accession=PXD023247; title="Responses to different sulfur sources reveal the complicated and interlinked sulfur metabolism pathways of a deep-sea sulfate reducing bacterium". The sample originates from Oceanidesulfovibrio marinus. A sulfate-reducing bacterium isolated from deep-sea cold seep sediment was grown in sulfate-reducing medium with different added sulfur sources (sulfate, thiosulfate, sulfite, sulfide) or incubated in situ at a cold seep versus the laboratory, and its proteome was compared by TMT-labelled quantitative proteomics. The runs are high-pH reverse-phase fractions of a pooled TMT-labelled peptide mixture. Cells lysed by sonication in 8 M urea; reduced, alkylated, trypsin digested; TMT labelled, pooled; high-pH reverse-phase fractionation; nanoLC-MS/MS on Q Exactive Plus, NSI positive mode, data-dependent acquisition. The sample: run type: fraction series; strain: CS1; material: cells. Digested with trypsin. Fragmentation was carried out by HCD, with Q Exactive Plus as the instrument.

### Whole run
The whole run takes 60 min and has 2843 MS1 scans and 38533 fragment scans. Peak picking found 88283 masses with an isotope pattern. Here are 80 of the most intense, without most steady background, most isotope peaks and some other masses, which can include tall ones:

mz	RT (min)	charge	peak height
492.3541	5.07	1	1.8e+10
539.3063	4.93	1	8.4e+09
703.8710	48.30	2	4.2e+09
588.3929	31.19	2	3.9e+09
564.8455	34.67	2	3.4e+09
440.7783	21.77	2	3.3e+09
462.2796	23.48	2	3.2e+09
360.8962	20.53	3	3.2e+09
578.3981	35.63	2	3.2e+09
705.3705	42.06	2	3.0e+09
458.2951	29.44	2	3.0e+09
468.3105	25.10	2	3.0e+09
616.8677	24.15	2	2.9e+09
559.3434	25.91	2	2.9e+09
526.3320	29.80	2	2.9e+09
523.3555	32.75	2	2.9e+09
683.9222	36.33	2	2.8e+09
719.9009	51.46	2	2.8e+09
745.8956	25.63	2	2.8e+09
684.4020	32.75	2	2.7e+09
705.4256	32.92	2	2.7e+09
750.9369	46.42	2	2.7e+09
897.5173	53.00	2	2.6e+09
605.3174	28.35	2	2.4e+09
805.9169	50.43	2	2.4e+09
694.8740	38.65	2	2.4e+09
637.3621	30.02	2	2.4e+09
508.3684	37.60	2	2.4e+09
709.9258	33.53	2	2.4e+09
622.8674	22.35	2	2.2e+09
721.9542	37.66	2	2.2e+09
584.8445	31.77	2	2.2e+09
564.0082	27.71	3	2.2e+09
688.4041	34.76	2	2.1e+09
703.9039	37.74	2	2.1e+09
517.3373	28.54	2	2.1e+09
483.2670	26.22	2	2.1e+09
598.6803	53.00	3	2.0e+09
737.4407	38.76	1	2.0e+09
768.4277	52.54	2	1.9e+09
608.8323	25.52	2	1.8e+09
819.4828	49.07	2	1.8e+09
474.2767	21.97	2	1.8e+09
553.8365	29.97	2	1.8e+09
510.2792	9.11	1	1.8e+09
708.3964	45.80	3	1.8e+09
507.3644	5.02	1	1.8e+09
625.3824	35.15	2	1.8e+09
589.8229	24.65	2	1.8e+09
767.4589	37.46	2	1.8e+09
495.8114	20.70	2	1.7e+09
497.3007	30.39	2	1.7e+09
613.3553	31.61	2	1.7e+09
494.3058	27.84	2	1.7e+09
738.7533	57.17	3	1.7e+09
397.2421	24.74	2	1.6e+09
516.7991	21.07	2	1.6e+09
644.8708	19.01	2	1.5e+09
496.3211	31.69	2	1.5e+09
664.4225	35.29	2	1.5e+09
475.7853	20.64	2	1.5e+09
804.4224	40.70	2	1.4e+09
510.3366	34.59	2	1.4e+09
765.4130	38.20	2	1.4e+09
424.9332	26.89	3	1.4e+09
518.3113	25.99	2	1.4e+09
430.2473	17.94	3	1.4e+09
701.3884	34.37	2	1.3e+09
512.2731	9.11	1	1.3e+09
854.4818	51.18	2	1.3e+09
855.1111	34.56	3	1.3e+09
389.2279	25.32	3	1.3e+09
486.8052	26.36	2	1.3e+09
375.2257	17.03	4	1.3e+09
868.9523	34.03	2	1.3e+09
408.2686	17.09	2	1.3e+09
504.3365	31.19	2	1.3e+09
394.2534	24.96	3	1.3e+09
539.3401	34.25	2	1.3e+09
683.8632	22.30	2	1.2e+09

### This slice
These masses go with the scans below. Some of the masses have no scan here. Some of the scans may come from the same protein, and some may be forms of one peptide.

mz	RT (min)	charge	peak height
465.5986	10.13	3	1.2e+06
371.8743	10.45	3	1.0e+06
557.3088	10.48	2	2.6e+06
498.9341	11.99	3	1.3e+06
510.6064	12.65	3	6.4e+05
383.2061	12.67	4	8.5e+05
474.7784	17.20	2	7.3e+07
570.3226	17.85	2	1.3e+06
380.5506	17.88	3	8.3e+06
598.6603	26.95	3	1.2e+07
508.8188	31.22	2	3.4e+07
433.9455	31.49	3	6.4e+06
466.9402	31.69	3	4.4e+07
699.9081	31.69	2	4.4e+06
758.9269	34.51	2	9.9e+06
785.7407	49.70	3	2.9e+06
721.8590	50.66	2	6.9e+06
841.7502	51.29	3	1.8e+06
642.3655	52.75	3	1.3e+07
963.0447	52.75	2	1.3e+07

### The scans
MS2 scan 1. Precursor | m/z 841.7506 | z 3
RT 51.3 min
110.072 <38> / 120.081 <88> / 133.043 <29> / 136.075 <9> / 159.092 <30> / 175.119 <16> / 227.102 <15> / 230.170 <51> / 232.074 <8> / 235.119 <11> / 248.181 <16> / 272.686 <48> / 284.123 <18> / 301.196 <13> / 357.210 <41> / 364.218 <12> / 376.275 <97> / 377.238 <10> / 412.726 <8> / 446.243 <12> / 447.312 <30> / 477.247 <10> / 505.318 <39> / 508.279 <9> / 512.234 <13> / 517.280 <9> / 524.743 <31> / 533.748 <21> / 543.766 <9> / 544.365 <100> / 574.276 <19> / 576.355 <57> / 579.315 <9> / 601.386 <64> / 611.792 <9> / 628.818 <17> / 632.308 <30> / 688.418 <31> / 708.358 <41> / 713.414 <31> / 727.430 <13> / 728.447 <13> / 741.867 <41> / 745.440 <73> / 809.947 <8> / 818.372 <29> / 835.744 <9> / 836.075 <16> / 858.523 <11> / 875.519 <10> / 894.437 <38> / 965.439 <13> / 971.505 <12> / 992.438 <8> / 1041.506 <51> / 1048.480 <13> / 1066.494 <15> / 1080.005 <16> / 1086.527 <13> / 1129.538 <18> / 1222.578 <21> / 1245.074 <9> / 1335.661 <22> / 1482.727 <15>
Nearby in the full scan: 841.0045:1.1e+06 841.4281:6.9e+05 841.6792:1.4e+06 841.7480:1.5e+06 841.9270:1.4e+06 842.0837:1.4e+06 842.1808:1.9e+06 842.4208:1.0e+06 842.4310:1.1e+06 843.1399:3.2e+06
Proposed peptide: [TMT6plex]-FMAEWFPEGLDEEHAEK[TMT6plex]
Reliability: 99%
From: LysR family transcriptional regulator ArgP (E8L03_14560, A0ABX6NIU9)
Assigned peaks:
110.072 <38> (imm H) / 120.081 <88> (imm F) / 133.043 <29> (unknown) / 136.075 <9> (unknown) / 159.092 <30> (imm W) / 175.119 <16> (unknown) / 227.102 <15> (internal PE) / 230.170 <51> (tag ion) / 232.074 <8> (unknown) / 235.119 <11> (unknown) / 248.181 <16> (unknown) / 272.686 <48> (unknown) / 284.123 <18> (internal PEG) / 301.196 <13> (unknown) / 357.210 <41> (y_4²⁺) / 364.218 <12> (unknown) / 376.275 <97> (y_1) / 377.238 <10> (b_1) / 412.726 <8> (y_5-H2O²⁺) / 446.243 <12> (unknown) / 447.312 <30> (unknown) / 477.247 <10> (y_6-H2O²⁺) / 505.318 <39> (y_2) / 508.279 <9> (b_2) / 512.234 <13> (internal PEGLD) / 517.280 <9> (unknown) / 524.743 <31> (unknown) / 533.748 <21> (unknown) / 543.766 <9> (y_7²⁺) / 544.365 <100> (unknown) / 574.276 <19> (unknown) / 576.355 <57> (y_3) / 579.315 <9> (b_3) / 601.386 <64> (unknown) / 611.792 <9> (unknown) / 628.818 <17> (y_9²⁺) / 632.308 <30> (unknown) / 688.418 <31> (unknown) / 708.358 <41> (b_4) / 713.414 <31> (y_4) / 727.430 <13> (unknown) / 728.447 <13> (unknown) / 741.867 <41> (y_11²⁺) / 745.440 <73> (unknown) / 809.947 <8> (unknown) / 818.372 <29> (unknown) / 835.744 <9> (parent-H2O³⁺) / 836.075 <16> (parent-NH3³⁺) / 858.523 <11> (unknown) / 875.519 <10> (unknown) / 894.437 <38> (b_5) / 965.439 <13> (b_14-H2O²⁺) / 971.505 <12> (y_6) / 992.438 <8> (unknown) / 1041.506 <51> (b_6) / 1048.480 <13> (unknown) / 1066.494 <15> (unknown) / 1080.005 <16> (unknown) / 1086.527 <13> (y_7) / 1129.538 <18> (unknown) / 1222.578 <21> (unknown) / 1245.074 <9> (unknown) / 1335.661 <22> (unknown) / 1482.727 <15> (y_11)

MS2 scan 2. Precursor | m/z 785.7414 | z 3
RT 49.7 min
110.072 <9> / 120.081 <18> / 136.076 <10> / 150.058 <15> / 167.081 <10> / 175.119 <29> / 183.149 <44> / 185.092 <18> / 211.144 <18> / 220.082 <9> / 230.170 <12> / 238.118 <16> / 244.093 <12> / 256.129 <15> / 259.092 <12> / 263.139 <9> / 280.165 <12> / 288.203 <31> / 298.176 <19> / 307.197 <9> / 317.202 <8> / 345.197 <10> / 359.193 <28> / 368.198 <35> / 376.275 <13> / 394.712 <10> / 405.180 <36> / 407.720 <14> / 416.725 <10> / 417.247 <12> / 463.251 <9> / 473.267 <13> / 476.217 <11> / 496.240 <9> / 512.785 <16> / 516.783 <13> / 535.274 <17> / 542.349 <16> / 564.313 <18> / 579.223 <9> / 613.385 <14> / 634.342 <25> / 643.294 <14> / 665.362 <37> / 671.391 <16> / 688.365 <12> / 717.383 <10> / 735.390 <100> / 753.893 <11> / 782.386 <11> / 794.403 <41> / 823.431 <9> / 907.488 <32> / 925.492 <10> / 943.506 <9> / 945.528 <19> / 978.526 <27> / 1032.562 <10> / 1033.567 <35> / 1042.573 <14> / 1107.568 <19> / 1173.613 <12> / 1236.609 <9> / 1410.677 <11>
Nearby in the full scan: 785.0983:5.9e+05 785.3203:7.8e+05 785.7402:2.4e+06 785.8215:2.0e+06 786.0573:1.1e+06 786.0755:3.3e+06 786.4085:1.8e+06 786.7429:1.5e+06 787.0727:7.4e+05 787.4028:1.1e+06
Proposed peptide: [TMT6plex]-GTM[Oxidation]VTPLSSEEALETFELR
Reliability: 99%
From: GntR family transcriptional regulator (DQK91_08835, A0A6P1ZLN7)
Assigned peaks:
110.072 <9> (unknown) / 120.081 <18> (imm F) / 136.076 <10> (unknown) / 150.058 <15> (unknown) / 167.081 <10> (unknown) / 175.119 <29> (y_1) / 183.149 <44> (internal PL-CO) / 185.092 <18> (unknown) / 211.144 <18> (internal PL) / 220.082 <9> (unknown) / 230.170 <12> (tag ion) / 238.118 <16> (unknown) / 244.093 <12> (unknown) / 256.129 <15> (unknown) / 259.092 <12> (internal EE) / 263.139 <9> (unknown) / 280.165 <12> (internal VTP-H2O) / 288.203 <31> (y_2) / 298.176 <19> (internal VTP) / 307.197 <9> (unknown) / 317.202 <8> (unknown) / 345.197 <10> (unknown) / 359.193 <28> (unknown) / 368.198 <35> (unknown) / 376.275 <13> (unknown) / 394.712 <10> (unknown) / 405.180 <36> (unknown) / 407.720 <14> (unknown) / 416.725 <10> (unknown) / 417.247 <12> (y_3) / 463.251 <9> (unknown) / 473.267 <13> (unknown) / 476.217 <11> (unknown) / 496.240 <9> (unknown) / 512.785 <16> (unknown) / 516.783 <13> (unknown) / 535.274 <17> (b_3) / 542.349 <16> (unknown) / 564.313 <18> (y_4) / 579.223 <9> (unknown) / 613.385 <14> (unknown) / 634.342 <25> (b_4) / 643.294 <14> (internal PLSSEE) / 665.362 <37> (y_5) / 671.391 <16> (b_5-CH4SO) / 688.365 <12> (unknown) / 717.383 <10> (b_5-H2O) / 735.390 <100> (b_5) / 753.893 <11> (unknown) / 782.386 <11> (unknown) / 794.403 <41> (y_6) / 823.431 <9> (unknown) / 907.488 <32> (y_7) / 925.492 <10> (unknown) / 943.506 <9> (unknown) / 945.528 <19> (b_7) / 978.526 <27> (y_8) / 1032.562 <10> (b_8) / 1033.567 <35> (unknown) / 1042.573 <14> (unknown) / 1107.568 <19> (y_9) / 1173.613 <12> (unknown) / 1236.609 <9> (y_10) / 1410.677 <11> (y_12)

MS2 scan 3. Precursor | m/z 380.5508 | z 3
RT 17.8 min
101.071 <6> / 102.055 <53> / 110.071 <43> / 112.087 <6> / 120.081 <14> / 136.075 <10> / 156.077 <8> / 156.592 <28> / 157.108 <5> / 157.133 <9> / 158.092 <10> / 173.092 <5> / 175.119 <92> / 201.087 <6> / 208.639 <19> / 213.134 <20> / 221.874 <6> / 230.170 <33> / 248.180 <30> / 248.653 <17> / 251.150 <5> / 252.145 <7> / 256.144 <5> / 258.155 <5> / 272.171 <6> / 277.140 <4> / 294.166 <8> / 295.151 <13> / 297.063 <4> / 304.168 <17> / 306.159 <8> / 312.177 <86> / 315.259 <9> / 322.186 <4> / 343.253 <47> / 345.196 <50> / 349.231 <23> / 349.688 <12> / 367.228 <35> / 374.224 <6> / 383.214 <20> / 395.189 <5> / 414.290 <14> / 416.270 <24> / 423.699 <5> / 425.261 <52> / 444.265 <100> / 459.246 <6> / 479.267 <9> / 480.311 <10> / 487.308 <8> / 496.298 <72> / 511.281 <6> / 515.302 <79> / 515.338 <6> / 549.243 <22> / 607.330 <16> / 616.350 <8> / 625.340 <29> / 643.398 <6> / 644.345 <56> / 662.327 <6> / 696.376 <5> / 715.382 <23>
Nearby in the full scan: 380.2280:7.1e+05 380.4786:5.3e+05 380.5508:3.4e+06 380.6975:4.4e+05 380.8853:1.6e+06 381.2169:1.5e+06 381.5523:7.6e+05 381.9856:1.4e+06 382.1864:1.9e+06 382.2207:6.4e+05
Proposed peptide: [TMT6plex]-DVAEALHR
Reliability: 99%
From: NAD(P)/FAD-dependent oxidoreductase (E8L03_11125, A0ABX6NGP9)
Assigned peaks:
101.071 <6> (unknown) / 102.055 <53> (imm E) / 110.071 <43> (imm H) / 112.087 <6> (imm R-NH3) / 120.081 <14> (unknown) / 136.075 <10> (unknown) / 156.077 <8> (unknown) / 156.592 <28> (y_2²⁺) / 157.108 <5> (y_1-H2O) / 157.133 <9> (unknown) / 158.092 <10> (y_1-NH3) / 173.092 <5> (internal AE-CO) / 175.119 <92> (y_1) / 201.087 <6> (internal AE) / 208.639 <19> (unknown) / 213.134 <20> (y_3²⁺) / 221.874 <6> (unknown) / 230.170 <33> (tag ion) / 248.180 <30> (unknown) / 248.653 <17> (y_4²⁺) / 251.150 <5> (internal LH) / 252.145 <7> (unknown) / 256.144 <5> (unknown) / 258.155 <5> (unknown) / 272.171 <6> (unknown) / 277.140 <4> (unknown) / 294.166 <8> (y_2-H2O) / 295.151 <13> (y_2-NH3) / 297.063 <4> (unknown) / 304.168 <17> (y_5-H2O²⁺) / 306.159 <8> (unknown) / 312.177 <86> (y_2) / 315.259 <9> (unknown) / 322.186 <4> (internal ALH) / 343.253 <47> (unknown) / 345.196 <50> (b_1) / 349.231 <23> (unknown) / 349.688 <12> (unknown) / 367.228 <35> (unknown) / 374.224 <6> (unknown) / 383.214 <20> (unknown) / 395.189 <5> (unknown) / 414.290 <14> (unknown) / 416.270 <24> (a_2) / 423.699 <5> (unknown) / 425.261 <52> (y_3) / 444.265 <100> (b_2) / 459.246 <6> (unknown) / 479.267 <9> (y_4-NH3) / 480.311 <10> (unknown) / 487.308 <8> (a_3) / 496.298 <72> (y_4) / 511.281 <6> (unknown) / 515.302 <79> (b_3) / 515.338 <6> (unknown) / 549.243 <22> (unknown) / 607.330 <16> (y_5-H2O) / 616.350 <8> (a_4) / 625.340 <29> (y_5) / 643.398 <6> (unknown) / 644.345 <56> (b_4) / 662.327 <6> (unknown) / 696.376 <5> (y_6) / 715.382 <23> (b_5)

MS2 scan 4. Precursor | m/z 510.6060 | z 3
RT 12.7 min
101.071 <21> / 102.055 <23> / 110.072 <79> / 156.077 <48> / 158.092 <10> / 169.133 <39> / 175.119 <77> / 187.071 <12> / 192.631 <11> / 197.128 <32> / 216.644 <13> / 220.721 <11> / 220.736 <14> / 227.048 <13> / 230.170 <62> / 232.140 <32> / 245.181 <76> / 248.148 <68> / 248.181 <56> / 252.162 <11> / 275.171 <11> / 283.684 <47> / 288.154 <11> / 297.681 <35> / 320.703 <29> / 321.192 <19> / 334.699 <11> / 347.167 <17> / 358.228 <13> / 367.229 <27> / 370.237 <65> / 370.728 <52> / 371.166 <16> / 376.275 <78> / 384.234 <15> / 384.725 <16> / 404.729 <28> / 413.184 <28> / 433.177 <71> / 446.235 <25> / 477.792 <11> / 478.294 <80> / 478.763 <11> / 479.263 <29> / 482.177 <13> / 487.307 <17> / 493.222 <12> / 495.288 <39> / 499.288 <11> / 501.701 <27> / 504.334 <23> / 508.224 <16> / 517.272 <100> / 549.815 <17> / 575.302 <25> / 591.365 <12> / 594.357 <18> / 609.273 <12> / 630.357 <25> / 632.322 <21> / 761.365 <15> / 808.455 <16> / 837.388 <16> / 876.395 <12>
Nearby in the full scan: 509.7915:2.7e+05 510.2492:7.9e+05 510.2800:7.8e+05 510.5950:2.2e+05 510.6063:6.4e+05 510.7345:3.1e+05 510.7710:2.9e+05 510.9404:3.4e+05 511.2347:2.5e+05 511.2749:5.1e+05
Proposed peptide: [TMT6plex]-HQVVDLTHSQH
Reliability: 99%
From: Fic family protein (E8L03_10890, A0ABX6NKT3)
Assigned peaks:
101.071 <21> (imm Q) / 102.055 <23> (unknown) / 110.072 <79> (imm H) / 156.077 <48> (y_1) / 158.092 <10> (unknown) / 169.133 <39> (unknown) / 175.119 <77> (unknown) / 187.071 <12> (unknown) / 192.631 <11> (unknown) / 197.128 <32> (unknown) / 216.644 <13> (unknown) / 220.721 <11> (unknown) / 220.736 <14> (unknown) / 227.048 <13> (unknown) / 230.170 <62> (tag ion) / 232.140 <32> (unknown) / 245.181 <76> (unknown) / 248.148 <68> (b_2²⁺) / 248.181 <56> (unknown) / 252.162 <11> (unknown) / 275.171 <11> (unknown) / 283.684 <47> (unknown) / 288.154 <11> (unknown) / 297.681 <35> (b_3²⁺) / 320.703 <29> (unknown) / 321.192 <19> (unknown) / 334.699 <11> (unknown) / 347.167 <17> (unknown) / 358.228 <13> (unknown) / 367.229 <27> (b_1) / 370.237 <65> (unknown) / 370.728 <52> (unknown) / 371.166 <16> (y_3) / 376.275 <78> (unknown) / 384.234 <15> (unknown) / 384.725 <16> (unknown) / 404.729 <28> (b_5²⁺) / 413.184 <28> (unknown) / 433.177 <71> (unknown) / 446.235 <25> (unknown) / 477.792 <11> (unknown) / 478.294 <80> (unknown) / 478.763 <11> (unknown) / 479.263 <29> (unknown) / 482.177 <13> (unknown) / 487.307 <17> (unknown) / 493.222 <12> (unknown) / 495.288 <39> (b_2) / 499.288 <11> (unknown) / 501.701 <27> (unknown) / 504.334 <23> (unknown) / 508.224 <16> (y_4) / 517.272 <100> (unknown) / 549.815 <17> (unknown) / 575.302 <25> (unknown) / 591.365 <12> (unknown) / 594.357 <18> (b_3) / 609.273 <12> (y_5) / 630.357 <25> (unknown) / 632.322 <21> (unknown) / 761.365 <15> (unknown) / 808.455 <16> (b_5) / 837.388 <16> (y_7) / 876.395 <12> (unknown)

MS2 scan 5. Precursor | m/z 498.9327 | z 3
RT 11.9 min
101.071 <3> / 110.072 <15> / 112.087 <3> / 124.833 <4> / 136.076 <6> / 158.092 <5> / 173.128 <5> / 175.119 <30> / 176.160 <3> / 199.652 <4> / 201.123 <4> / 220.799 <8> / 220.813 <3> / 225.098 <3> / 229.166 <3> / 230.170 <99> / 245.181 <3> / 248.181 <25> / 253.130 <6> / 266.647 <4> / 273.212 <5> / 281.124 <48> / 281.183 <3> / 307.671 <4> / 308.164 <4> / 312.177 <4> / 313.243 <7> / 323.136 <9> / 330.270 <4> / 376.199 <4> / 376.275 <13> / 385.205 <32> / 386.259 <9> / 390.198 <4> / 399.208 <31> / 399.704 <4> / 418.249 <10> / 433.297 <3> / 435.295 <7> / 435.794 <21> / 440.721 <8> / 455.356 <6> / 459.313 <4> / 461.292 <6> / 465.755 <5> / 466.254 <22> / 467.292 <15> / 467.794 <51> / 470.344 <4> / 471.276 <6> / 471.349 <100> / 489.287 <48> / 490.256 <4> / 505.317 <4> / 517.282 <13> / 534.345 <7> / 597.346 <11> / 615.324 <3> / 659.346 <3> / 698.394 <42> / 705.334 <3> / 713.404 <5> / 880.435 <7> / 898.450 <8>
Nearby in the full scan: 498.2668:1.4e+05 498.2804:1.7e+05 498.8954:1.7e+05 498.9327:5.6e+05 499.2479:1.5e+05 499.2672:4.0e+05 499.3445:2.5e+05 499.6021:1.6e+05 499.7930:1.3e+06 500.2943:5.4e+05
Proposed peptide: unassigned

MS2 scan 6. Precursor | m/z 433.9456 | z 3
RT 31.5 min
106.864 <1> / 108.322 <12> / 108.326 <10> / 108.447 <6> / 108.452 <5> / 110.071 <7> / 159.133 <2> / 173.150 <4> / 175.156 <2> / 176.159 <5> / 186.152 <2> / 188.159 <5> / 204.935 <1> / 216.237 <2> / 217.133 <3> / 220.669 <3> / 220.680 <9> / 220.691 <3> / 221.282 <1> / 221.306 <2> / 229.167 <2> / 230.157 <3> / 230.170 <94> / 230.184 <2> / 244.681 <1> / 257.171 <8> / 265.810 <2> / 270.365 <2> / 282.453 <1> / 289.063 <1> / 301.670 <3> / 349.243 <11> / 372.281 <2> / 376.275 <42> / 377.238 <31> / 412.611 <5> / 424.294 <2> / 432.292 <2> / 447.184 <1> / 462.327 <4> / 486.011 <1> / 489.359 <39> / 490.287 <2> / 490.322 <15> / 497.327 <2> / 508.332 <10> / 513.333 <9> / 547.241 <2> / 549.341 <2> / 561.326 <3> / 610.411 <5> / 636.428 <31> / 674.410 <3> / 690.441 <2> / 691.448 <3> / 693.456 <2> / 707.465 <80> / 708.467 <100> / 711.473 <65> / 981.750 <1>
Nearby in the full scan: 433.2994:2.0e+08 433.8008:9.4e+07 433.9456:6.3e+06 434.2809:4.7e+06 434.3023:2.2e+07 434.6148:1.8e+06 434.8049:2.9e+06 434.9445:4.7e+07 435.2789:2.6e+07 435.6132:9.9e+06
Proposed peptide: [TMT6plex]-FLASYIK[TMT6plex]
Reliability: 40%
Alternative assignments: [TMT6plex]-M[Oxidation]IALLHK[TMT6plex] (prob. 20%)
Assigned peaks, taking the likeliest candidate:
106.864 <1> (unknown) / 108.322 <12> (unknown) / 108.326 <10> (unknown) / 108.447 <6> (unknown) / 108.452 <5> (unknown) / 110.071 <7> (unknown) / 159.133 <2> (unknown) / 173.150 <4> (unknown) / 175.156 <2> (unknown) / 176.159 <5> (unknown) / 186.152 <2> (unknown) / 188.159 <5> (unknown) / 204.935 <1> (unknown) / 216.237 <2> (unknown) / 217.133 <3> (unknown) / 220.669 <3> (unknown) / 220.680 <9> (unknown) / 220.691 <3> (unknown) / 221.282 <1> (unknown) / 221.306 <2> (unknown) / 229.167 <2> (unknown) / 230.157 <3> (unknown) / 230.170 <94> (tag ion) / 230.184 <2> (unknown) / 244.681 <1> (unknown) / 257.171 <8> (unknown) / 265.810 <2> (unknown) / 270.365 <2> (unknown) / 282.453 <1> (unknown) / 289.063 <1> (unknown) / 301.670 <3> (unknown) / 349.243 <11> (a_1) / 372.281 <2> (unknown) / 376.275 <42> (y_1) / 377.238 <31> (b_1) / 412.611 <5> (unknown) / 424.294 <2> (unknown) / 432.292 <2> (unknown) / 447.184 <1> (unknown) / 462.327 <4> (a_2) / 486.011 <1> (unknown) / 489.359 <39> (y_2) / 490.287 <2> (unknown) / 490.322 <15> (b_2) / 497.327 <2> (unknown) / 508.332 <10> (unknown) / 513.333 <9> (unknown) / 547.241 <2> (unknown) / 549.341 <2> (unknown) / 561.326 <3> (unknown) / 610.411 <5> (unknown) / 636.428 <31> (unknown) / 674.410 <3> (unknown) / 690.441 <2> (unknown) / 691.448 <3> (unknown) / 693.456 <2> (unknown) / 707.465 <80> (unknown) / 708.467 <100> (unknown) / 711.473 <65> (unknown) / 981.750 <1> (unknown)

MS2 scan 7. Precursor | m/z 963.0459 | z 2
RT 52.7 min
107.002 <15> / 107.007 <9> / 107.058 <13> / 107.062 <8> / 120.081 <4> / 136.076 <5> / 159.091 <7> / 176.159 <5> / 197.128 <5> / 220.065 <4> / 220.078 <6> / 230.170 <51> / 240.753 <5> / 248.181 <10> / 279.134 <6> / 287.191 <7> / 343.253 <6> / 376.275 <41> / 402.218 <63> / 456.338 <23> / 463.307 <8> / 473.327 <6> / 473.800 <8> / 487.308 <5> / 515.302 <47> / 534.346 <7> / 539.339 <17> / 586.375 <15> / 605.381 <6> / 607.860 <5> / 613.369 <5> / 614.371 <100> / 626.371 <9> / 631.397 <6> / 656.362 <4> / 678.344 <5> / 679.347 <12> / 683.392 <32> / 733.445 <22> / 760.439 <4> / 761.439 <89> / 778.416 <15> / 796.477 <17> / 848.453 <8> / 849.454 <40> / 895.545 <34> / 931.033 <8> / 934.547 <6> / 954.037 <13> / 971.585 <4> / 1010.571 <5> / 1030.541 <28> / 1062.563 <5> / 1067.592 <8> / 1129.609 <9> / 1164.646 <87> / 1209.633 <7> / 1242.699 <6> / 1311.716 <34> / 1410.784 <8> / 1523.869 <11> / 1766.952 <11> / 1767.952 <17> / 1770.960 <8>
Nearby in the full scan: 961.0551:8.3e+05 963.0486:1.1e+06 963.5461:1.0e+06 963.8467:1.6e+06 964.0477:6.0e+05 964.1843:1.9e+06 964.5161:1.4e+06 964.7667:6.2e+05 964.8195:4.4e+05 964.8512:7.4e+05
Proposed peptide: [TMT6plex]-GDLVFPGDVLGSYK[TMT6plex]
Reliability: 99%
From: Putative glutamine transport system permease protein GlnP (DQK91_19225, A0A6P1ZBD2)
Assigned peaks:
107.002 <15> (unknown) / 107.007 <9> (unknown) / 107.058 <13> (unknown) / 107.062 <8> (unknown) / 120.081 <4> (imm F) / 136.076 <5> (imm Y) / 159.091 <7> (unknown) / 176.159 <5> (unknown) / 197.128 <5> (unknown) / 220.065 <4> (unknown) / 220.078 <6> (unknown) / 230.170 <51> (tag ion) / 240.753 <5> (unknown) / 248.181 <10> (unknown) / 279.134 <6> (unknown) / 287.191 <7> (b_1) / 343.253 <6> (unknown) / 376.275 <41> (y_1) / 402.218 <63> (b_2) / 456.338 <23> (unknown) / 463.307 <8> (unknown) / 473.327 <6> (unknown) / 473.800 <8> (unknown) / 487.308 <5> (a_3) / 515.302 <47> (b_3) / 534.346 <7> (unknown) / 539.339 <17> (y_2) / 586.375 <15> (a_4) / 605.381 <6> (unknown) / 607.860 <5> (unknown) / 613.369 <5> (unknown) / 614.371 <100> (b_4) / 626.371 <9> (y_3) / 631.397 <6> (unknown) / 656.362 <4> (y_10²⁺) / 678.344 <5> (unknown) / 679.347 <12> (unknown) / 683.392 <32> (y_4) / 733.445 <22> (a_5) / 760.439 <4> (unknown) / 761.439 <89> (b_5) / 778.416 <15> (unknown) / 796.477 <17> (y_5) / 848.453 <8> (unknown) / 849.454 <40> (unknown) / 895.545 <34> (y_6) / 931.033 <8> (unknown) / 934.547 <6> (unknown) / 954.037 <13> (parent-H2O²⁺) / 971.585 <4> (unknown) / 1010.571 <5> (y_7) / 1030.541 <28> (b_8) / 1062.563 <5> (unknown) / 1067.592 <8> (y_8) / 1129.609 <9> (b_9) / 1164.646 <87> (y_9) / 1209.633 <7> (unknown) / 1242.699 <6> (b_10) / 1311.716 <34> (y_10) / 1410.784 <8> (y_11) / 1523.869 <11> (y_12) / 1766.952 <11> (unknown) / 1767.952 <17> (unknown) / 1770.960 <8> (unknown)

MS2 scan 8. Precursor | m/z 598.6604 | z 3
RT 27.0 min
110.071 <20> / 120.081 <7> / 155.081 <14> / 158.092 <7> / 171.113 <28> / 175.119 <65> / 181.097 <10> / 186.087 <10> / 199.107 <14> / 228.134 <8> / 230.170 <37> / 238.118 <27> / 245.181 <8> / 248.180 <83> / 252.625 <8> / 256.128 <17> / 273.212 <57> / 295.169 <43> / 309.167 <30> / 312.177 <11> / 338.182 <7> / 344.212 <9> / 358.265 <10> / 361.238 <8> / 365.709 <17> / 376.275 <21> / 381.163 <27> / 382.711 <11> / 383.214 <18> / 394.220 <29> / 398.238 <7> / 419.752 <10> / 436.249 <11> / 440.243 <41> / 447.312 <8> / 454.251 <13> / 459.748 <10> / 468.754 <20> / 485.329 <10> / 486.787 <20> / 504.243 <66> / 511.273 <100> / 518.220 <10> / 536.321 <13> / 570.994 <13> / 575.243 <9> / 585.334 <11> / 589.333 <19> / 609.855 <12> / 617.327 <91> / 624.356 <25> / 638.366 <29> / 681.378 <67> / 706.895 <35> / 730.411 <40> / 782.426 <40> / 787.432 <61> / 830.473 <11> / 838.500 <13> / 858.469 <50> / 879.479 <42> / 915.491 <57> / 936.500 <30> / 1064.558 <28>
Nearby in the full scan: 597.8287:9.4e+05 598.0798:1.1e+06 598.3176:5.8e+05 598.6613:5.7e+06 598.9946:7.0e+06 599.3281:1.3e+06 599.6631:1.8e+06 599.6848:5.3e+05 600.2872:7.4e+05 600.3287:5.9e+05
Proposed peptide: [TMT6plex]-NC[Carbamidomethyl]IIGAGPTGLGAAHR
Reliability: 99%
From: Amine oxidase (E8L03_18275, A0ABX6NM95)
Assigned peaks:
110.071 <20> (imm H) / 120.081 <7> (unknown) / 155.081 <14> (internal GP) / 158.092 <7> (y_1-NH3) / 171.113 <28> (internal IG) / 175.119 <65> (y_1) / 181.097 <10> (internal PT-H2O) / 186.087 <10> (internal GAG) / 199.107 <14> (internal PT) / 228.134 <8> (internal GLG) / 230.170 <37> (tag ion) / 238.118 <27> (internal GPT-H2O) / 245.181 <8> (unknown) / 248.180 <83> (unknown) / 252.625 <8> (unknown) / 256.128 <17> (internal GPT) / 273.212 <57> (unknown) / 295.169 <43> (unknown) / 309.167 <30> (unknown) / 312.177 <11> (y_2) / 338.182 <7> (unknown) / 344.212 <9> (b_1) / 358.265 <10> (unknown) / 361.238 <8> (unknown) / 365.709 <17> (unknown) / 376.275 <21> (unknown) / 381.163 <27> (unknown) / 382.711 <11> (y_8-H2O²⁺) / 383.214 <18> (y_3) / 394.220 <29> (unknown) / 398.238 <7> (unknown) / 419.752 <10> (unknown) / 436.249 <11> (unknown) / 440.243 <41> (y_9²⁺) / 447.312 <8> (unknown) / 454.251 <13> (y_4) / 459.748 <10> (y_10-H2O²⁺) / 468.754 <20> (y_10²⁺) / 485.329 <10> (unknown) / 486.787 <20> (unknown) / 504.243 <66> (b_2) / 511.273 <100> (y_5) / 518.220 <10> (unknown) / 536.321 <13> (unknown) / 570.994 <13> (unknown) / 575.243 <9> (unknown) / 585.334 <11> (unknown) / 589.333 <19> (unknown) / 609.855 <12> (unknown) / 617.327 <91> (b_3) / 624.356 <25> (y_6) / 638.366 <29> (unknown) / 681.378 <67> (y_7) / 706.895 <35> (unknown) / 730.411 <40> (b_4) / 782.426 <40> (y_8) / 787.432 <61> (b_5) / 830.473 <11> (a_6) / 838.500 <13> (unknown) / 858.469 <50> (b_6) / 879.479 <42> (y_9) / 915.491 <57> (b_7) / 936.500 <30> (y_10) / 1064.558 <28> (y_12)

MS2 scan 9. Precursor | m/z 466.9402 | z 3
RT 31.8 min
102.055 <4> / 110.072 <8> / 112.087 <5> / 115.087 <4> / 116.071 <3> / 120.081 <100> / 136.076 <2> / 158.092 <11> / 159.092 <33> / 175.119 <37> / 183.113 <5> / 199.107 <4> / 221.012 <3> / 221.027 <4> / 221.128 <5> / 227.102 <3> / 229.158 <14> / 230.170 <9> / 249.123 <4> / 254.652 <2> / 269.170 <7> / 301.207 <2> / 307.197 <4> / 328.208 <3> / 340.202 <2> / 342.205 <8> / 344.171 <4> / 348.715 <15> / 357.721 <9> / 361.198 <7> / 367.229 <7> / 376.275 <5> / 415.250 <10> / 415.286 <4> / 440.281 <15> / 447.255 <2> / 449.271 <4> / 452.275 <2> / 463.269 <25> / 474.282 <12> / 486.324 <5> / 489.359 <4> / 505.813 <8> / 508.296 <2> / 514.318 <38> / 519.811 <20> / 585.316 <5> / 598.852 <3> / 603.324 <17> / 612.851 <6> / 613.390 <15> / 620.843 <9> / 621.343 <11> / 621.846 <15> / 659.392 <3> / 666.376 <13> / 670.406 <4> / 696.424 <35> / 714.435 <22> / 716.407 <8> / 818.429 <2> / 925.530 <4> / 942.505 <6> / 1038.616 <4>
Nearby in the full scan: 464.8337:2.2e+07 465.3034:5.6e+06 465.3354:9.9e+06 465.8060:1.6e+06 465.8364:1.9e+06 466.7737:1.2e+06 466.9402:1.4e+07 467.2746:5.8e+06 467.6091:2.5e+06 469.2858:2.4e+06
Proposed peptide: [TMT6plex]-ARPEIELWR
Reliability: 99%
From: PLP-dependent lyase/thiolase (E8L03_10565, A0ABX6NIB1)
Assigned peaks:
102.055 <4> (imm E) / 110.072 <8> (unknown) / 112.087 <5> (imm R-NH3) / 115.087 <4> (unknown) / 116.071 <3> (unknown) / 120.081 <100> (unknown) / 136.076 <2> (unknown) / 158.092 <11> (y_1-NH3) / 159.092 <33> (imm W) / 175.119 <37> (y_1) / 183.113 <5> (unknown) / 199.107 <4> (unknown) / 221.012 <3> (unknown) / 221.027 <4> (unknown) / 221.128 <5> (unknown) / 227.102 <3> (unknown) / 229.158 <14> (b_2²⁺) / 230.170 <9> (tag ion) / 249.123 <4> (unknown) / 254.652 <2> (unknown) / 269.170 <7> (b_3-NH3²⁺) / 301.207 <2> (b_1) / 307.197 <4> (unknown) / 328.208 <3> (unknown) / 340.202 <2> (unknown) / 342.205 <8> (b_4²⁺) / 344.171 <4> (y_2-NH3) / 348.715 <15> (unknown) / 357.721 <9> (unknown) / 361.198 <7> (y_2) / 367.229 <7> (unknown) / 376.275 <5> (unknown) / 415.250 <10> (unknown) / 415.286 <4> (unknown) / 440.281 <15> (b_2-NH3) / 447.255 <2> (unknown) / 449.271 <4> (unknown) / 452.275 <2> (unknown) / 463.269 <25> (b_6²⁺) / 474.282 <12> (y_3) / 486.324 <5> (unknown) / 489.359 <4> (unknown) / 505.813 <8> (unknown) / 508.296 <2> (unknown) / 514.318 <38> (unknown) / 519.811 <20> (b_7²⁺) / 585.316 <5> (y_4-H2O) / 598.852 <3> (unknown) / 603.324 <17> (y_4) / 612.851 <6> (b_8²⁺) / 613.390 <15> (unknown) / 620.843 <9> (unknown) / 621.343 <11> (unknown) / 621.846 <15> (unknown) / 659.392 <3> (unknown) / 666.376 <13> (b_4-NH3) / 670.406 <4> (unknown) / 696.424 <35> (unknown) / 714.435 <22> (unknown) / 716.407 <8> (y_5) / 818.429 <2> (unknown) / 925.530 <4> (b_6) / 942.505 <6> (y_7) / 1038.616 <4> (b_7)

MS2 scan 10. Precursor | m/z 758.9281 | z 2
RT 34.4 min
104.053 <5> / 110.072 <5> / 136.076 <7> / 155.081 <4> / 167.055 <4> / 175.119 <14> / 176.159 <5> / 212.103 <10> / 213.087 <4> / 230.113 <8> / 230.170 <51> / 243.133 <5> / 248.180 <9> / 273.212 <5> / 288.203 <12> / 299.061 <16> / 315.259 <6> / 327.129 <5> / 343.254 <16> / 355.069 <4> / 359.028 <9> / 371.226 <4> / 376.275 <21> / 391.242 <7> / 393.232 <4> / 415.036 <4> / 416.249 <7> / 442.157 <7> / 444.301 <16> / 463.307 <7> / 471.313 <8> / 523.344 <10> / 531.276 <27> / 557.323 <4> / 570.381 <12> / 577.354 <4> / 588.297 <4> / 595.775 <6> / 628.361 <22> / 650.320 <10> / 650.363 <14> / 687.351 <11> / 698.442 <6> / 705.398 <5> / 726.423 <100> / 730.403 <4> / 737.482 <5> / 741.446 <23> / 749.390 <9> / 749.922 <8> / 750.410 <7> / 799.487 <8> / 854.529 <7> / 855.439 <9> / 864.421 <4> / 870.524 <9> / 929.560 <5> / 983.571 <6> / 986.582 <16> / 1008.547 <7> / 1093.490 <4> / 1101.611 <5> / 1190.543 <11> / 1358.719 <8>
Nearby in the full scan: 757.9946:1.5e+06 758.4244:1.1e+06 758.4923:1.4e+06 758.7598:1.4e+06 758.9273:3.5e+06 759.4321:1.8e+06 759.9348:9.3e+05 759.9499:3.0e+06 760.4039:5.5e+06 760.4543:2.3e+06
Proposed peptide: [TMT6plex]-WDGPAANLSK[TMT6plex]
Reliability: 99%
From: NAD(P)/FAD-dependent oxidoreductase (E8L03_11125, A0ABX6NGP9)
Assigned peaks:
104.053 <5> (unknown) / 110.072 <5> (unknown) / 136.076 <7> (unknown) / 155.081 <4> (unknown) / 167.055 <4> (unknown) / 175.119 <14> (unknown) / 176.159 <5> (unknown) / 212.103 <10> (unknown) / 213.087 <4> (unknown) / 230.113 <8> (unknown) / 230.170 <51> (tag ion) / 243.133 <5> (unknown) / 248.180 <9> (unknown) / 273.212 <5> (unknown) / 288.203 <12> (unknown) / 299.061 <16> (unknown) / 315.259 <6> (unknown) / 327.129 <5> (unknown) / 343.254 <16> (unknown) / 355.069 <4> (unknown) / 359.028 <9> (unknown) / 371.226 <4> (unknown) / 376.275 <21> (y_1) / 391.242 <7> (unknown) / 393.232 <4> (unknown) / 415.036 <4> (unknown) / 416.249 <7> (b_1) / 442.157 <7> (unknown) / 444.301 <16> (unknown) / 463.307 <7> (y_2) / 471.313 <8> (unknown) / 523.344 <10> (unknown) / 531.276 <27> (b_2) / 557.323 <4> (unknown) / 570.381 <12> (unknown) / 577.354 <4> (unknown) / 588.297 <4> (b_3) / 595.775 <6> (unknown) / 628.361 <22> (unknown) / 650.320 <10> (unknown) / 650.363 <14> (unknown) / 687.351 <11> (unknown) / 698.442 <6> (unknown) / 705.398 <5> (unknown) / 726.423 <100> (unknown) / 730.403 <4> (unknown) / 737.482 <5> (unknown) / 741.446 <23> (unknown) / 749.390 <9> (unknown) / 749.922 <8> (parent-H2O²⁺) / 750.410 <7> (parent-NH3²⁺) / 799.487 <8> (unknown) / 854.529 <7> (unknown) / 855.439 <9> (unknown) / 864.421 <4> (unknown) / 870.524 <9> (unknown) / 929.560 <5> (y_7) / 983.571 <6> (unknown) / 986.582 <16> (y_8) / 1008.547 <7> (unknown) / 1093.490 <4> (unknown) / 1101.611 <5> (y_9) / 1190.543 <11> (unknown) / 1358.719 <8> (unknown)

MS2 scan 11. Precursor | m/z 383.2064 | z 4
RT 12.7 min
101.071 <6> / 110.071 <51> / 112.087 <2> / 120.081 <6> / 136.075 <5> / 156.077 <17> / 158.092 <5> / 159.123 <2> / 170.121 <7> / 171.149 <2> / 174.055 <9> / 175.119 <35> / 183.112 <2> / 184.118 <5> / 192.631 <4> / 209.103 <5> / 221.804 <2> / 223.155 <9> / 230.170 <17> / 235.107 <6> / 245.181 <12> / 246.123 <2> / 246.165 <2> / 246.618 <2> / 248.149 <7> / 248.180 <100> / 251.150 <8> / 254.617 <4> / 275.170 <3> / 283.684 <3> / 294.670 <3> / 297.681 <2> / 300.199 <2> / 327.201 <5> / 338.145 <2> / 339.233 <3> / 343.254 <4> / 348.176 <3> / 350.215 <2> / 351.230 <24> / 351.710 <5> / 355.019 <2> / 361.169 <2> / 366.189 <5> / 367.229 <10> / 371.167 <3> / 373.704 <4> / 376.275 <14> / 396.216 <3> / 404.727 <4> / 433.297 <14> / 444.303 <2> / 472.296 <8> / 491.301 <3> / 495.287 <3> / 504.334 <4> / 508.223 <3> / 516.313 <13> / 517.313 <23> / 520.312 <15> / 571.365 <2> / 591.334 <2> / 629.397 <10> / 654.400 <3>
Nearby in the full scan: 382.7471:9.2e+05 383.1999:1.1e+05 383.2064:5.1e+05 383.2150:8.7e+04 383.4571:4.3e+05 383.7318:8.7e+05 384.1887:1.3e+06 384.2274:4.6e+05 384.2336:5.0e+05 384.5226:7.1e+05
The same neutral mass as scan 4, at another charge and at about the same time. The peaks in common include that scan's b_1, b_2, b_2²⁺, b_3²⁺, b_5²⁺, y_1, y_3 and y_4.
Proposed peptide: [TMT6plex]-HQVVDLTHSQH
Reliability: 65%
From: Fic family protein (E8L03_10890, A0ABX6NKT3), if the peptide is right
Assigned peaks:
101.071 <6> (imm Q) / 110.071 <51> (imm H) / 112.087 <2> (unknown) / 120.081 <6> (unknown) / 136.075 <5> (unknown) / 156.077 <17> (y_1) / 158.092 <5> (unknown) / 159.123 <2> (unknown) / 170.121 <7> (unknown) / 171.149 <2> (unknown) / 174.055 <9> (unknown) / 175.119 <35> (unknown) / 183.112 <2> (unknown) / 184.118 <5> (b_1²⁺) / 192.631 <4> (unknown) / 209.103 <5> (unknown) / 221.804 <2> (unknown) / 223.155 <9> (unknown) / 230.170 <17> (tag ion) / 235.107 <6> (unknown) / 245.181 <12> (unknown) / 246.123 <2> (unknown) / 246.165 <2> (unknown) / 246.618 <2> (unknown) / 248.149 <7> (b_2²⁺) / 248.180 <100> (unknown) / 251.150 <8> (unknown) / 254.617 <4> (y_4²⁺) / 275.170 <3> (unknown) / 283.684 <3> (unknown) / 294.670 <3> (unknown) / 297.681 <2> (b_3²⁺) / 300.199 <2> (unknown) / 327.201 <5> (internal QVV) / 338.145 <2> (unknown) / 339.233 <3> (a_1) / 343.254 <4> (unknown) / 348.176 <3> (unknown) / 350.215 <2> (unknown) / 351.230 <24> (unknown) / 351.710 <5> (unknown) / 355.019 <2> (unknown) / 361.169 <2> (unknown) / 366.189 <5> (unknown) / 367.229 <10> (b_1) / 371.167 <3> (y_3) / 373.704 <4> (unknown) / 376.275 <14> (unknown) / 396.216 <3> (b_5-NH3²⁺) / 404.727 <4> (b_5²⁺) / 433.297 <14> (unknown) / 444.303 <2> (unknown) / 472.296 <8> (unknown) / 491.301 <3> (unknown) / 495.287 <3> (b_2) / 504.334 <4> (unknown) / 508.223 <3> (y_4) / 516.313 <13> (unknown) / 517.313 <23> (unknown) / 520.312 <15> (unknown) / 571.365 <2> (unknown) / 591.334 <2> (unknown) / 629.397 <10> (unknown) / 654.400 <3> (unknown)

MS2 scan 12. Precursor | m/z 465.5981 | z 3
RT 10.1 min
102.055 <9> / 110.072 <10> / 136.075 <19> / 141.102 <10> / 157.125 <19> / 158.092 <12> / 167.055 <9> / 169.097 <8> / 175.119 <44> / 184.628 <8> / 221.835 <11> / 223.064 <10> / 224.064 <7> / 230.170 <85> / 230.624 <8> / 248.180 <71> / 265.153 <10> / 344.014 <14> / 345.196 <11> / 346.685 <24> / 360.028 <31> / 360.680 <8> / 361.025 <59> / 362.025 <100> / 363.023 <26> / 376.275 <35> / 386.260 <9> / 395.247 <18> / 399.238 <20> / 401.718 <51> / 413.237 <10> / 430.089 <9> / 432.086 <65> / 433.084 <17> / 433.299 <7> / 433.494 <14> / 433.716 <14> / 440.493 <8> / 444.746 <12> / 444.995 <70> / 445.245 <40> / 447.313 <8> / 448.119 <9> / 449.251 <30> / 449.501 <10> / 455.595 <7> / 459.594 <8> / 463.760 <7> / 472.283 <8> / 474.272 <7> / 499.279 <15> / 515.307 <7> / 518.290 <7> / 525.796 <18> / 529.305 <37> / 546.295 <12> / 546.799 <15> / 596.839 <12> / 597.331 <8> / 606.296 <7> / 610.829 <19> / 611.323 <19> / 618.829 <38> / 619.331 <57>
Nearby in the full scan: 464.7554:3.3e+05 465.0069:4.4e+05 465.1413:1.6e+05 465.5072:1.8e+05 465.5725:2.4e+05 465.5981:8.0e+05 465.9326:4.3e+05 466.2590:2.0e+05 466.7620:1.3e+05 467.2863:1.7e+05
Proposed peptide: [TMT6plex]-DK[TMT6plex]SPGNYR
Reliability: 90%
From: Fic family protein (E8L03_10890, A0ABX6NKT3)
Assigned peaks:
102.055 <9> (unknown) / 110.072 <10> (unknown) / 136.075 <19> (imm Y) / 141.102 <10> (unknown) / 157.125 <19> (unknown) / 158.092 <12> (y_1-NH3) / 167.055 <9> (unknown) / 169.097 <8> (unknown) / 175.119 <44> (y_1) / 184.628 <8> (unknown) / 221.835 <11> (unknown) / 223.064 <10> (unknown) / 224.064 <7> (unknown) / 230.170 <85> (tag ion) / 230.624 <8> (unknown) / 248.180 <71> (unknown) / 265.153 <10> (unknown) / 344.014 <14> (unknown) / 345.196 <11> (b_1) / 346.685 <24> (unknown) / 360.028 <31> (unknown) / 360.680 <8> (unknown) / 361.025 <59> (unknown) / 362.025 <100> (unknown) / 363.023 <26> (unknown) / 376.275 <35> (unknown) / 386.260 <9> (unknown) / 395.247 <18> (b_3²⁺) / 399.238 <20> (unknown) / 401.718 <51> (unknown) / 413.237 <10> (unknown) / 430.089 <9> (unknown) / 432.086 <65> (unknown) / 433.084 <17> (unknown) / 433.299 <7> (unknown) / 433.494 <14> (unknown) / 433.716 <14> (unknown) / 440.493 <8> (unknown) / 444.746 <12> (unknown) / 444.995 <70> (unknown) / 445.245 <40> (unknown) / 447.313 <8> (unknown) / 448.119 <9> (unknown) / 449.251 <30> (unknown) / 449.501 <10> (unknown) / 455.595 <7> (unknown) / 459.594 <8> (parent-H2O³⁺) / 463.760 <7> (unknown) / 472.283 <8> (b_5²⁺) / 474.272 <7> (unknown) / 499.279 <15> (unknown) / 515.307 <7> (unknown) / 518.290 <7> (unknown) / 525.796 <18> (y_7²⁺) / 529.305 <37> (b_6²⁺) / 546.295 <12> (unknown) / 546.799 <15> (unknown) / 596.839 <12> (unknown) / 597.331 <8> (unknown) / 606.296 <7> (y_5) / 610.829 <19> (unknown) / 611.323 <19> (unknown) / 618.829 <38> (unknown) / 619.331 <57> (unknown)

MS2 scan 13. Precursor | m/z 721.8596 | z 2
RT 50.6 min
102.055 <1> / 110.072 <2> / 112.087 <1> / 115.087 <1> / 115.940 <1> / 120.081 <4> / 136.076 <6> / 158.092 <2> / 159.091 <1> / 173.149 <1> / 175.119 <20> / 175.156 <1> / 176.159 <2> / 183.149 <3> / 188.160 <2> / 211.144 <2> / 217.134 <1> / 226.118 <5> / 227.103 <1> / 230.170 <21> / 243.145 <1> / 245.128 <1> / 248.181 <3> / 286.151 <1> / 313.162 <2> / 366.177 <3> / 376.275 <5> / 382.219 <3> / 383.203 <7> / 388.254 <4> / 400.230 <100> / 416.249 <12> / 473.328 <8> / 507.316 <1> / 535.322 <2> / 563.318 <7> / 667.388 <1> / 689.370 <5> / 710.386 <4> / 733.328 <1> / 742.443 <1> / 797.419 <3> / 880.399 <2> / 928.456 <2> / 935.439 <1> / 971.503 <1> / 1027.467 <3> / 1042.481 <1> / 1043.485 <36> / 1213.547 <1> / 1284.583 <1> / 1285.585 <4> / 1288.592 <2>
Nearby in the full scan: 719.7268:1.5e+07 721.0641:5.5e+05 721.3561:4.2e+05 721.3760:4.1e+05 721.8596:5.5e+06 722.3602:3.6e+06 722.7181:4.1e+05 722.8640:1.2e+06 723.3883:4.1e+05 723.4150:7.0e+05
Proposed peptide: [TMT6plex]-WFFSMDPQR
Reliability: 99%
From: GntR family transcriptional regulator (DQK91_08835, A0A6P1ZLN7)
Assigned peaks:
102.055 <1> (unknown) / 110.072 <2> (unknown) / 112.087 <1> (imm R-NH3) / 115.087 <1> (unknown) / 115.940 <1> (unknown) / 120.081 <4> (imm F) / 136.076 <6> (unknown) / 158.092 <2> (y_1-NH3) / 159.091 <1> (imm W) / 173.149 <1> (unknown) / 175.119 <20> (y_1) / 175.156 <1> (unknown) / 176.159 <2> (unknown) / 183.149 <3> (unknown) / 188.160 <2> (unknown) / 211.144 <2> (unknown) / 217.134 <1> (unknown) / 226.118 <5> (internal PQ) / 227.103 <1> (unknown) / 230.170 <21> (tag ion) / 243.145 <1> (unknown) / 245.128 <1> (unknown) / 248.181 <3> (unknown) / 286.151 <1> (y_2-NH3) / 313.162 <2> (unknown) / 366.177 <3> (unknown) / 376.275 <5> (unknown) / 382.219 <3> (y_3-H2O) / 383.203 <7> (y_3-NH3) / 388.254 <4> (a_1) / 400.230 <100> (y_3) / 416.249 <12> (b_1) / 473.328 <8> (unknown) / 507.316 <1> (unknown) / 535.322 <2> (a_2) / 563.318 <7> (b_2) / 667.388 <1> (unknown) / 689.370 <5> (unknown) / 710.386 <4> (b_3) / 733.328 <1> (y_6) / 742.443 <1> (unknown) / 797.419 <3> (b_4) / 880.399 <2> (y_7) / 928.456 <2> (b_5) / 935.439 <1> (unknown) / 971.503 <1> (unknown) / 1027.467 <3> (y_8) / 1042.481 <1> (unknown) / 1043.485 <36> (b_6) / 1213.547 <1> (unknown) / 1284.583 <1> (unknown) / 1285.585 <4> (unknown) / 1288.592 <2> (unknown)

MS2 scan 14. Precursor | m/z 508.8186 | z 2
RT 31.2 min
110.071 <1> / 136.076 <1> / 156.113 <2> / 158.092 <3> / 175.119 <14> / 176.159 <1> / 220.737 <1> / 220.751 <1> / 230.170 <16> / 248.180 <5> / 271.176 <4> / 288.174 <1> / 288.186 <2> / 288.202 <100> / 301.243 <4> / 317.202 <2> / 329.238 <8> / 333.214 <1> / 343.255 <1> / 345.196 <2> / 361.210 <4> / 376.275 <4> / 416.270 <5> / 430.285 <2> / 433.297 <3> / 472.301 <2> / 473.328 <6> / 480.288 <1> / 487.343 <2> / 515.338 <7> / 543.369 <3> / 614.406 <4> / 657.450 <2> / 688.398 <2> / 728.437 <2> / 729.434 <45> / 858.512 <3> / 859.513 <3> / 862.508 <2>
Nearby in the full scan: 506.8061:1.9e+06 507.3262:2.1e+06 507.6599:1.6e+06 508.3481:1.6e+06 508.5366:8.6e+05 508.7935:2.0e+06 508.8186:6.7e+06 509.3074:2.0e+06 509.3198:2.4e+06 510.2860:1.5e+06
Proposed peptide: [TMT6plex]-VSVVDLR
Reliability: 85%
From: Amine oxidase (E8L03_18275, A0ABX6NM95)
Assigned peaks:
110.071 <1> (unknown) / 136.076 <1> (unknown) / 156.113 <2> (unknown) / 158.092 <3> (y_1-NH3) / 175.119 <14> (y_1) / 176.159 <1> (unknown) / 220.737 <1> (unknown) / 220.751 <1> (unknown) / 230.170 <16> (tag ion) / 248.180 <5> (unknown) / 271.176 <4> (y_2-NH3) / 288.174 <1> (unknown) / 288.186 <2> (unknown) / 288.202 <100> (y_2) / 301.243 <4> (a_1) / 317.202 <2> (unknown) / 329.238 <8> (b_1) / 333.214 <1> (unknown) / 343.255 <1> (unknown) / 345.196 <2> (unknown) / 361.210 <4> (unknown) / 376.275 <4> (unknown) / 416.270 <5> (b_2) / 430.285 <2> (unknown) / 433.297 <3> (unknown) / 472.301 <2> (unknown) / 473.328 <6> (unknown) / 480.288 <1> (unknown) / 487.343 <2> (a_3) / 515.338 <7> (b_3) / 543.369 <3> (unknown) / 614.406 <4> (b_4) / 657.450 <2> (unknown) / 688.398 <2> (y_6) / 728.437 <2> (unknown) / 729.434 <45> (b_5) / 858.512 <3> (unknown) / 859.513 <3> (unknown) / 862.508 <2> (unknown)

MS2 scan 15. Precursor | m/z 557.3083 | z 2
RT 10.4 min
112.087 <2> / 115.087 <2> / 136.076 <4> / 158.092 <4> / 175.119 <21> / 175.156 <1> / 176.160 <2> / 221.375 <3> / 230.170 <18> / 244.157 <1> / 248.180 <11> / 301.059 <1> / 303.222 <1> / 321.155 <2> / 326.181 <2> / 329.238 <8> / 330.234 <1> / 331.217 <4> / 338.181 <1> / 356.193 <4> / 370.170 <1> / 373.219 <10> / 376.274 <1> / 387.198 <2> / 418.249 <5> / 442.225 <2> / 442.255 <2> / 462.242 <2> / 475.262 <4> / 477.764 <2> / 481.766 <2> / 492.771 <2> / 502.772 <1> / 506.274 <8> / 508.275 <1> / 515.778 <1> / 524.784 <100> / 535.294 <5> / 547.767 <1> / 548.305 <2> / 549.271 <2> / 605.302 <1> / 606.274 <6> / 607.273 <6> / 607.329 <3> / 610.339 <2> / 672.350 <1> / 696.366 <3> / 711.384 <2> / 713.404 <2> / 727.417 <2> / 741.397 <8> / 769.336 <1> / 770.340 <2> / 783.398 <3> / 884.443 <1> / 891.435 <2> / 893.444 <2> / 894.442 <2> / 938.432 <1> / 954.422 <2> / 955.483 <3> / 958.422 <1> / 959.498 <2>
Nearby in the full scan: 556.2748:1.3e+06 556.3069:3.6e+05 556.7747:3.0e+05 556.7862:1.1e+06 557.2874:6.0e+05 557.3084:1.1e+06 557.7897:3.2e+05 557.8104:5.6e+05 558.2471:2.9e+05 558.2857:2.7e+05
Proposed peptide: [TMT6plex]-TSPPEPTR
Reliability: 95%
From: LysR family transcriptional regulator ArgP (E8L03_14560, A0ABX6NIU9)
Assigned peaks:
112.087 <2> (imm R-NH3) / 115.087 <2> (unknown) / 136.076 <4> (unknown) / 158.092 <4> (y_1-NH3) / 175.119 <21> (y_1) / 175.156 <1> (unknown) / 176.160 <2> (unknown) / 221.375 <3> (unknown) / 230.170 <18> (tag ion) / 244.157 <1> (unknown) / 248.180 <11> (unknown) / 301.059 <1> (unknown) / 303.222 <1> (a_1) / 321.155 <2> (unknown) / 326.181 <2> (unknown) / 329.238 <8> (unknown) / 330.234 <1> (unknown) / 331.217 <4> (b_1) / 338.181 <1> (unknown) / 356.193 <4> (y_3-NH3) / 370.170 <1> (unknown) / 373.219 <10> (y_3) / 376.274 <1> (unknown) / 387.198 <2> (unknown) / 418.249 <5> (b_2) / 442.225 <2> (unknown) / 442.255 <2> (unknown) / 462.242 <2> (unknown) / 475.262 <4> (unknown) / 477.764 <2> (unknown) / 481.766 <2> (unknown) / 492.771 <2> (unknown) / 502.772 <1> (unknown) / 506.274 <8> (unknown) / 508.275 <1> (unknown) / 515.778 <1> (unknown) / 524.784 <100> (unknown) / 535.294 <5> (unknown) / 547.767 <1> (unknown) / 548.305 <2> (parent-H2O²⁺) / 549.271 <2> (unknown) / 605.302 <1> (unknown) / 606.274 <6> (unknown) / 607.273 <6> (unknown) / 607.329 <3> (unknown) / 610.339 <2> (unknown) / 672.350 <1> (unknown) / 696.366 <3> (y_6) / 711.384 <2> (unknown) / 713.404 <2> (a_5) / 727.417 <2> (unknown) / 741.397 <8> (b_5) / 769.336 <1> (unknown) / 770.340 <2> (unknown) / 783.398 <3> (y_7) / 884.443 <1> (unknown) / 891.435 <2> (unknown) / 893.444 <2> (unknown) / 894.442 <2> (unknown) / 938.432 <1> (unknown) / 954.422 <2> (unknown) / 955.483 <3> (unknown) / 958.422 <1> (unknown) / 959.498 <2> (unknown)

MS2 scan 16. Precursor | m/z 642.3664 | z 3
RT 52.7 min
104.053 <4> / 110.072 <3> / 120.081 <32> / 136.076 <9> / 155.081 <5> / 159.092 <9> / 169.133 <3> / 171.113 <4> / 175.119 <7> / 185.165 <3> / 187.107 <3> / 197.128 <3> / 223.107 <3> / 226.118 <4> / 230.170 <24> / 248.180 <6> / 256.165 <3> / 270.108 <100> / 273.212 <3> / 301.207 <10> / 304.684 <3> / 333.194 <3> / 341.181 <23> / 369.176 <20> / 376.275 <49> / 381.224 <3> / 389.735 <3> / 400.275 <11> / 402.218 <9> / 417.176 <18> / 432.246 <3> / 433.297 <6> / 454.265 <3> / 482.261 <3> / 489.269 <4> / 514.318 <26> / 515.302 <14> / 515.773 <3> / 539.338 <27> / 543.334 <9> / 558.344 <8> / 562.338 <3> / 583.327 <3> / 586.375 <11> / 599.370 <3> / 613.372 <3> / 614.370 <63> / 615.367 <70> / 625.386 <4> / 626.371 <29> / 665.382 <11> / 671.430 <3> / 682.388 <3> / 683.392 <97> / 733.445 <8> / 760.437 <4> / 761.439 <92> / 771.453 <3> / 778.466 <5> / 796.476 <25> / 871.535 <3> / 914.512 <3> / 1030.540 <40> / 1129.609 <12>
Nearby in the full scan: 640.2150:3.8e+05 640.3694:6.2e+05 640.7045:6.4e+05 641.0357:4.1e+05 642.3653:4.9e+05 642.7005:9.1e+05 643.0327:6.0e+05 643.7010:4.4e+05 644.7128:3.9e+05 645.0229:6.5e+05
The same neutral mass as scan 7, in a different charge state and at about the same time. The peaks in common include scan 7's b_5, b_8, b_9, y_1, y_2, y_3, y_4 and y_5.
Proposed peptide: [TMT6plex]-GDLVFPGDVLGSYK[TMT6plex]
Reliability: 99%
From: Putative glutamine transport system permease protein GlnP (DQK91_19225, A0A6P1ZBD2)
Assigned peaks:
104.053 <4> (unknown) / 110.072 <3> (unknown) / 120.081 <32> (imm F) / 136.076 <9> (imm Y) / 155.081 <5> (internal PG) / 159.092 <9> (unknown) / 169.133 <3> (unknown) / 171.113 <4> (internal LG) / 175.119 <7> (unknown) / 185.165 <3> (unknown) / 187.107 <3> (unknown) / 197.128 <3> (unknown) / 223.107 <3> (unknown) / 226.118 <4> (unknown) / 230.170 <24> (tag ion) / 248.180 <6> (unknown) / 256.165 <3> (unknown) / 270.108 <100> (internal PGD) / 273.212 <3> (unknown) / 301.207 <10> (unknown) / 304.684 <3> (y_3-H2O²⁺) / 333.194 <3> (y_4-H2O²⁺) / 341.181 <23> (unknown) / 369.176 <20> (internal PGDV) / 376.275 <49> (y_1) / 381.224 <3> (unknown) / 389.735 <3> (y_5-H2O²⁺) / 400.275 <11> (unknown) / 402.218 <9> (b_2) / 417.176 <18> (internal FPGD) / 432.246 <3> (unknown) / 433.297 <6> (unknown) / 454.265 <3> (unknown) / 482.261 <3> (internal PGDVL) / 489.269 <4> (unknown) / 514.318 <26> (unknown) / 515.302 <14> (b_3) / 515.773 <3> (unknown) / 539.338 <27> (y_2) / 543.334 <9> (unknown) / 558.344 <8> (unknown) / 562.338 <3> (unknown) / 583.327 <3> (unknown) / 586.375 <11> (a_4) / 599.370 <3> (unknown) / 613.372 <3> (unknown) / 614.370 <63> (b_4) / 615.367 <70> (unknown) / 625.386 <4> (unknown) / 626.371 <29> (y_3) / 665.382 <11> (y_4-H2O) / 671.430 <3> (unknown) / 682.388 <3> (unknown) / 683.392 <97> (y_4) / 733.445 <8> (a_5) / 760.437 <4> (unknown) / 761.439 <92> (b_5) / 771.453 <3> (unknown) / 778.466 <5> (y_5-H2O) / 796.476 <25> (y_5) / 871.535 <3> (unknown) / 914.512 <3> (unknown) / 1030.540 <40> (b_8) / 1129.609 <12> (b_9)

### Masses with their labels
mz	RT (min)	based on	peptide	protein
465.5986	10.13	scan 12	[TMT6plex]-DK[TMT6plex]SPGNYR	Fic family protein (A0ABX6NKT3)
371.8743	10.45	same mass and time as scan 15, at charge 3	[TMT6plex]-TSPPEPTR	LysR family transcriptional regulator ArgP (A0ABX6NIU9)
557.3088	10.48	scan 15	[TMT6plex]-TSPPEPTR	LysR family transcriptional regulator ArgP (A0ABX6NIU9)
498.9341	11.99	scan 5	no label	-
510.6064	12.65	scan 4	[TMT6plex]-HQVVDLTHSQH	Fic family protein (A0ABX6NKT3)
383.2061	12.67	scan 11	[TMT6plex]-HQVVDLTHSQH (uncertain)	Fic family protein (A0ABX6NKT3), if the peptide is right
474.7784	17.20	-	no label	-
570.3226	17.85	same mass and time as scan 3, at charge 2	[TMT6plex]-DVAEALHR	NAD(P)/FAD-dependent oxidoreductase (A0ABX6NGP9)
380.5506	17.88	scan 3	[TMT6plex]-DVAEALHR	NAD(P)/FAD-dependent oxidoreductase (A0ABX6NGP9)
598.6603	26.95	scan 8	[TMT6plex]-NC[Carbamidomethyl]IIGAGPTGLGAAHR	Amine oxidase (A0ABX6NM95)
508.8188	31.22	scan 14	[TMT6plex]-VSVVDLR	Amine oxidase (A0ABX6NM95)
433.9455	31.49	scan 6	[TMT6plex]-FLASYIK[TMT6plex] (only a guess)	-
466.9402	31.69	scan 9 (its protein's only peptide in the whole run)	[TMT6plex]-ARPEIELWR	PLP-dependent lyase/thiolase (A0ABX6NIB1) (rests on one peptide)
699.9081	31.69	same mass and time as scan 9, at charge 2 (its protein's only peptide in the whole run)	[TMT6plex]-ARPEIELWR	PLP-dependent lyase/thiolase (A0ABX6NIB1) (rests on one peptide)
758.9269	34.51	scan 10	[TMT6plex]-WDGPAANLSK[TMT6plex]	NAD(P)/FAD-dependent oxidoreductase (A0ABX6NGP9)
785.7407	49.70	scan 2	[TMT6plex]-GTM[Oxidation]VTPLSSEEALETFELR	GntR family transcriptional regulator (A0A6P1ZLN7)
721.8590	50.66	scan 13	[TMT6plex]-WFFSMDPQR	GntR family transcriptional regulator (A0A6P1ZLN7)
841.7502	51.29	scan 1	[TMT6plex]-FMAEWFPEGLDEEHAEK[TMT6plex]	LysR family transcriptional regulator ArgP (A0ABX6NIU9)
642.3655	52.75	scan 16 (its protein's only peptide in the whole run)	[TMT6plex]-GDLVFPGDVLGSYK[TMT6plex]	Putative glutamine transport system permease protein GlnP (A0A6P1ZBD2) (rests on one peptide)
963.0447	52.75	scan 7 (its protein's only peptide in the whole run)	[TMT6plex]-GDLVFPGDVLGSYK[TMT6plex]	Putative glutamine transport system permease protein GlnP (A0A6P1ZBD2) (rests on one peptide)

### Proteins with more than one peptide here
- Scans 1 and 15: 2 peptides of LysR family transcriptional regulator ArgP (E8L03_14560, A0ABX6NIU9). These scans cover residues 52-59 and 172-188 of its 299 residues.
- Scans 2 and 13: 2 peptides of GntR family transcriptional regulator (DQK91_08835, A0A6P1ZLN7). These scans cover residues 71-89 and 163-171 of its 232 residues.
- Scans 3 and 10: 2 peptides of NAD(P)/FAD-dependent oxidoreductase (E8L03_11125, A0ABX6NGP9). These scans cover residues 116-123 and 305-314 of its 397 residues.
- Scans 4 and 12: 2 peptides of Fic family protein (E8L03_10890, A0ABX6NKT3). These scans cover residues 137-144 and 293-303 of its 375 residues. Scan 11 may belong here too.
- Scans 8 and 14: 2 peptides of Amine oxidase (E8L03_18275, A0ABX6NM95). These scans cover residues 5-20 and 176-182 of its 456 residues.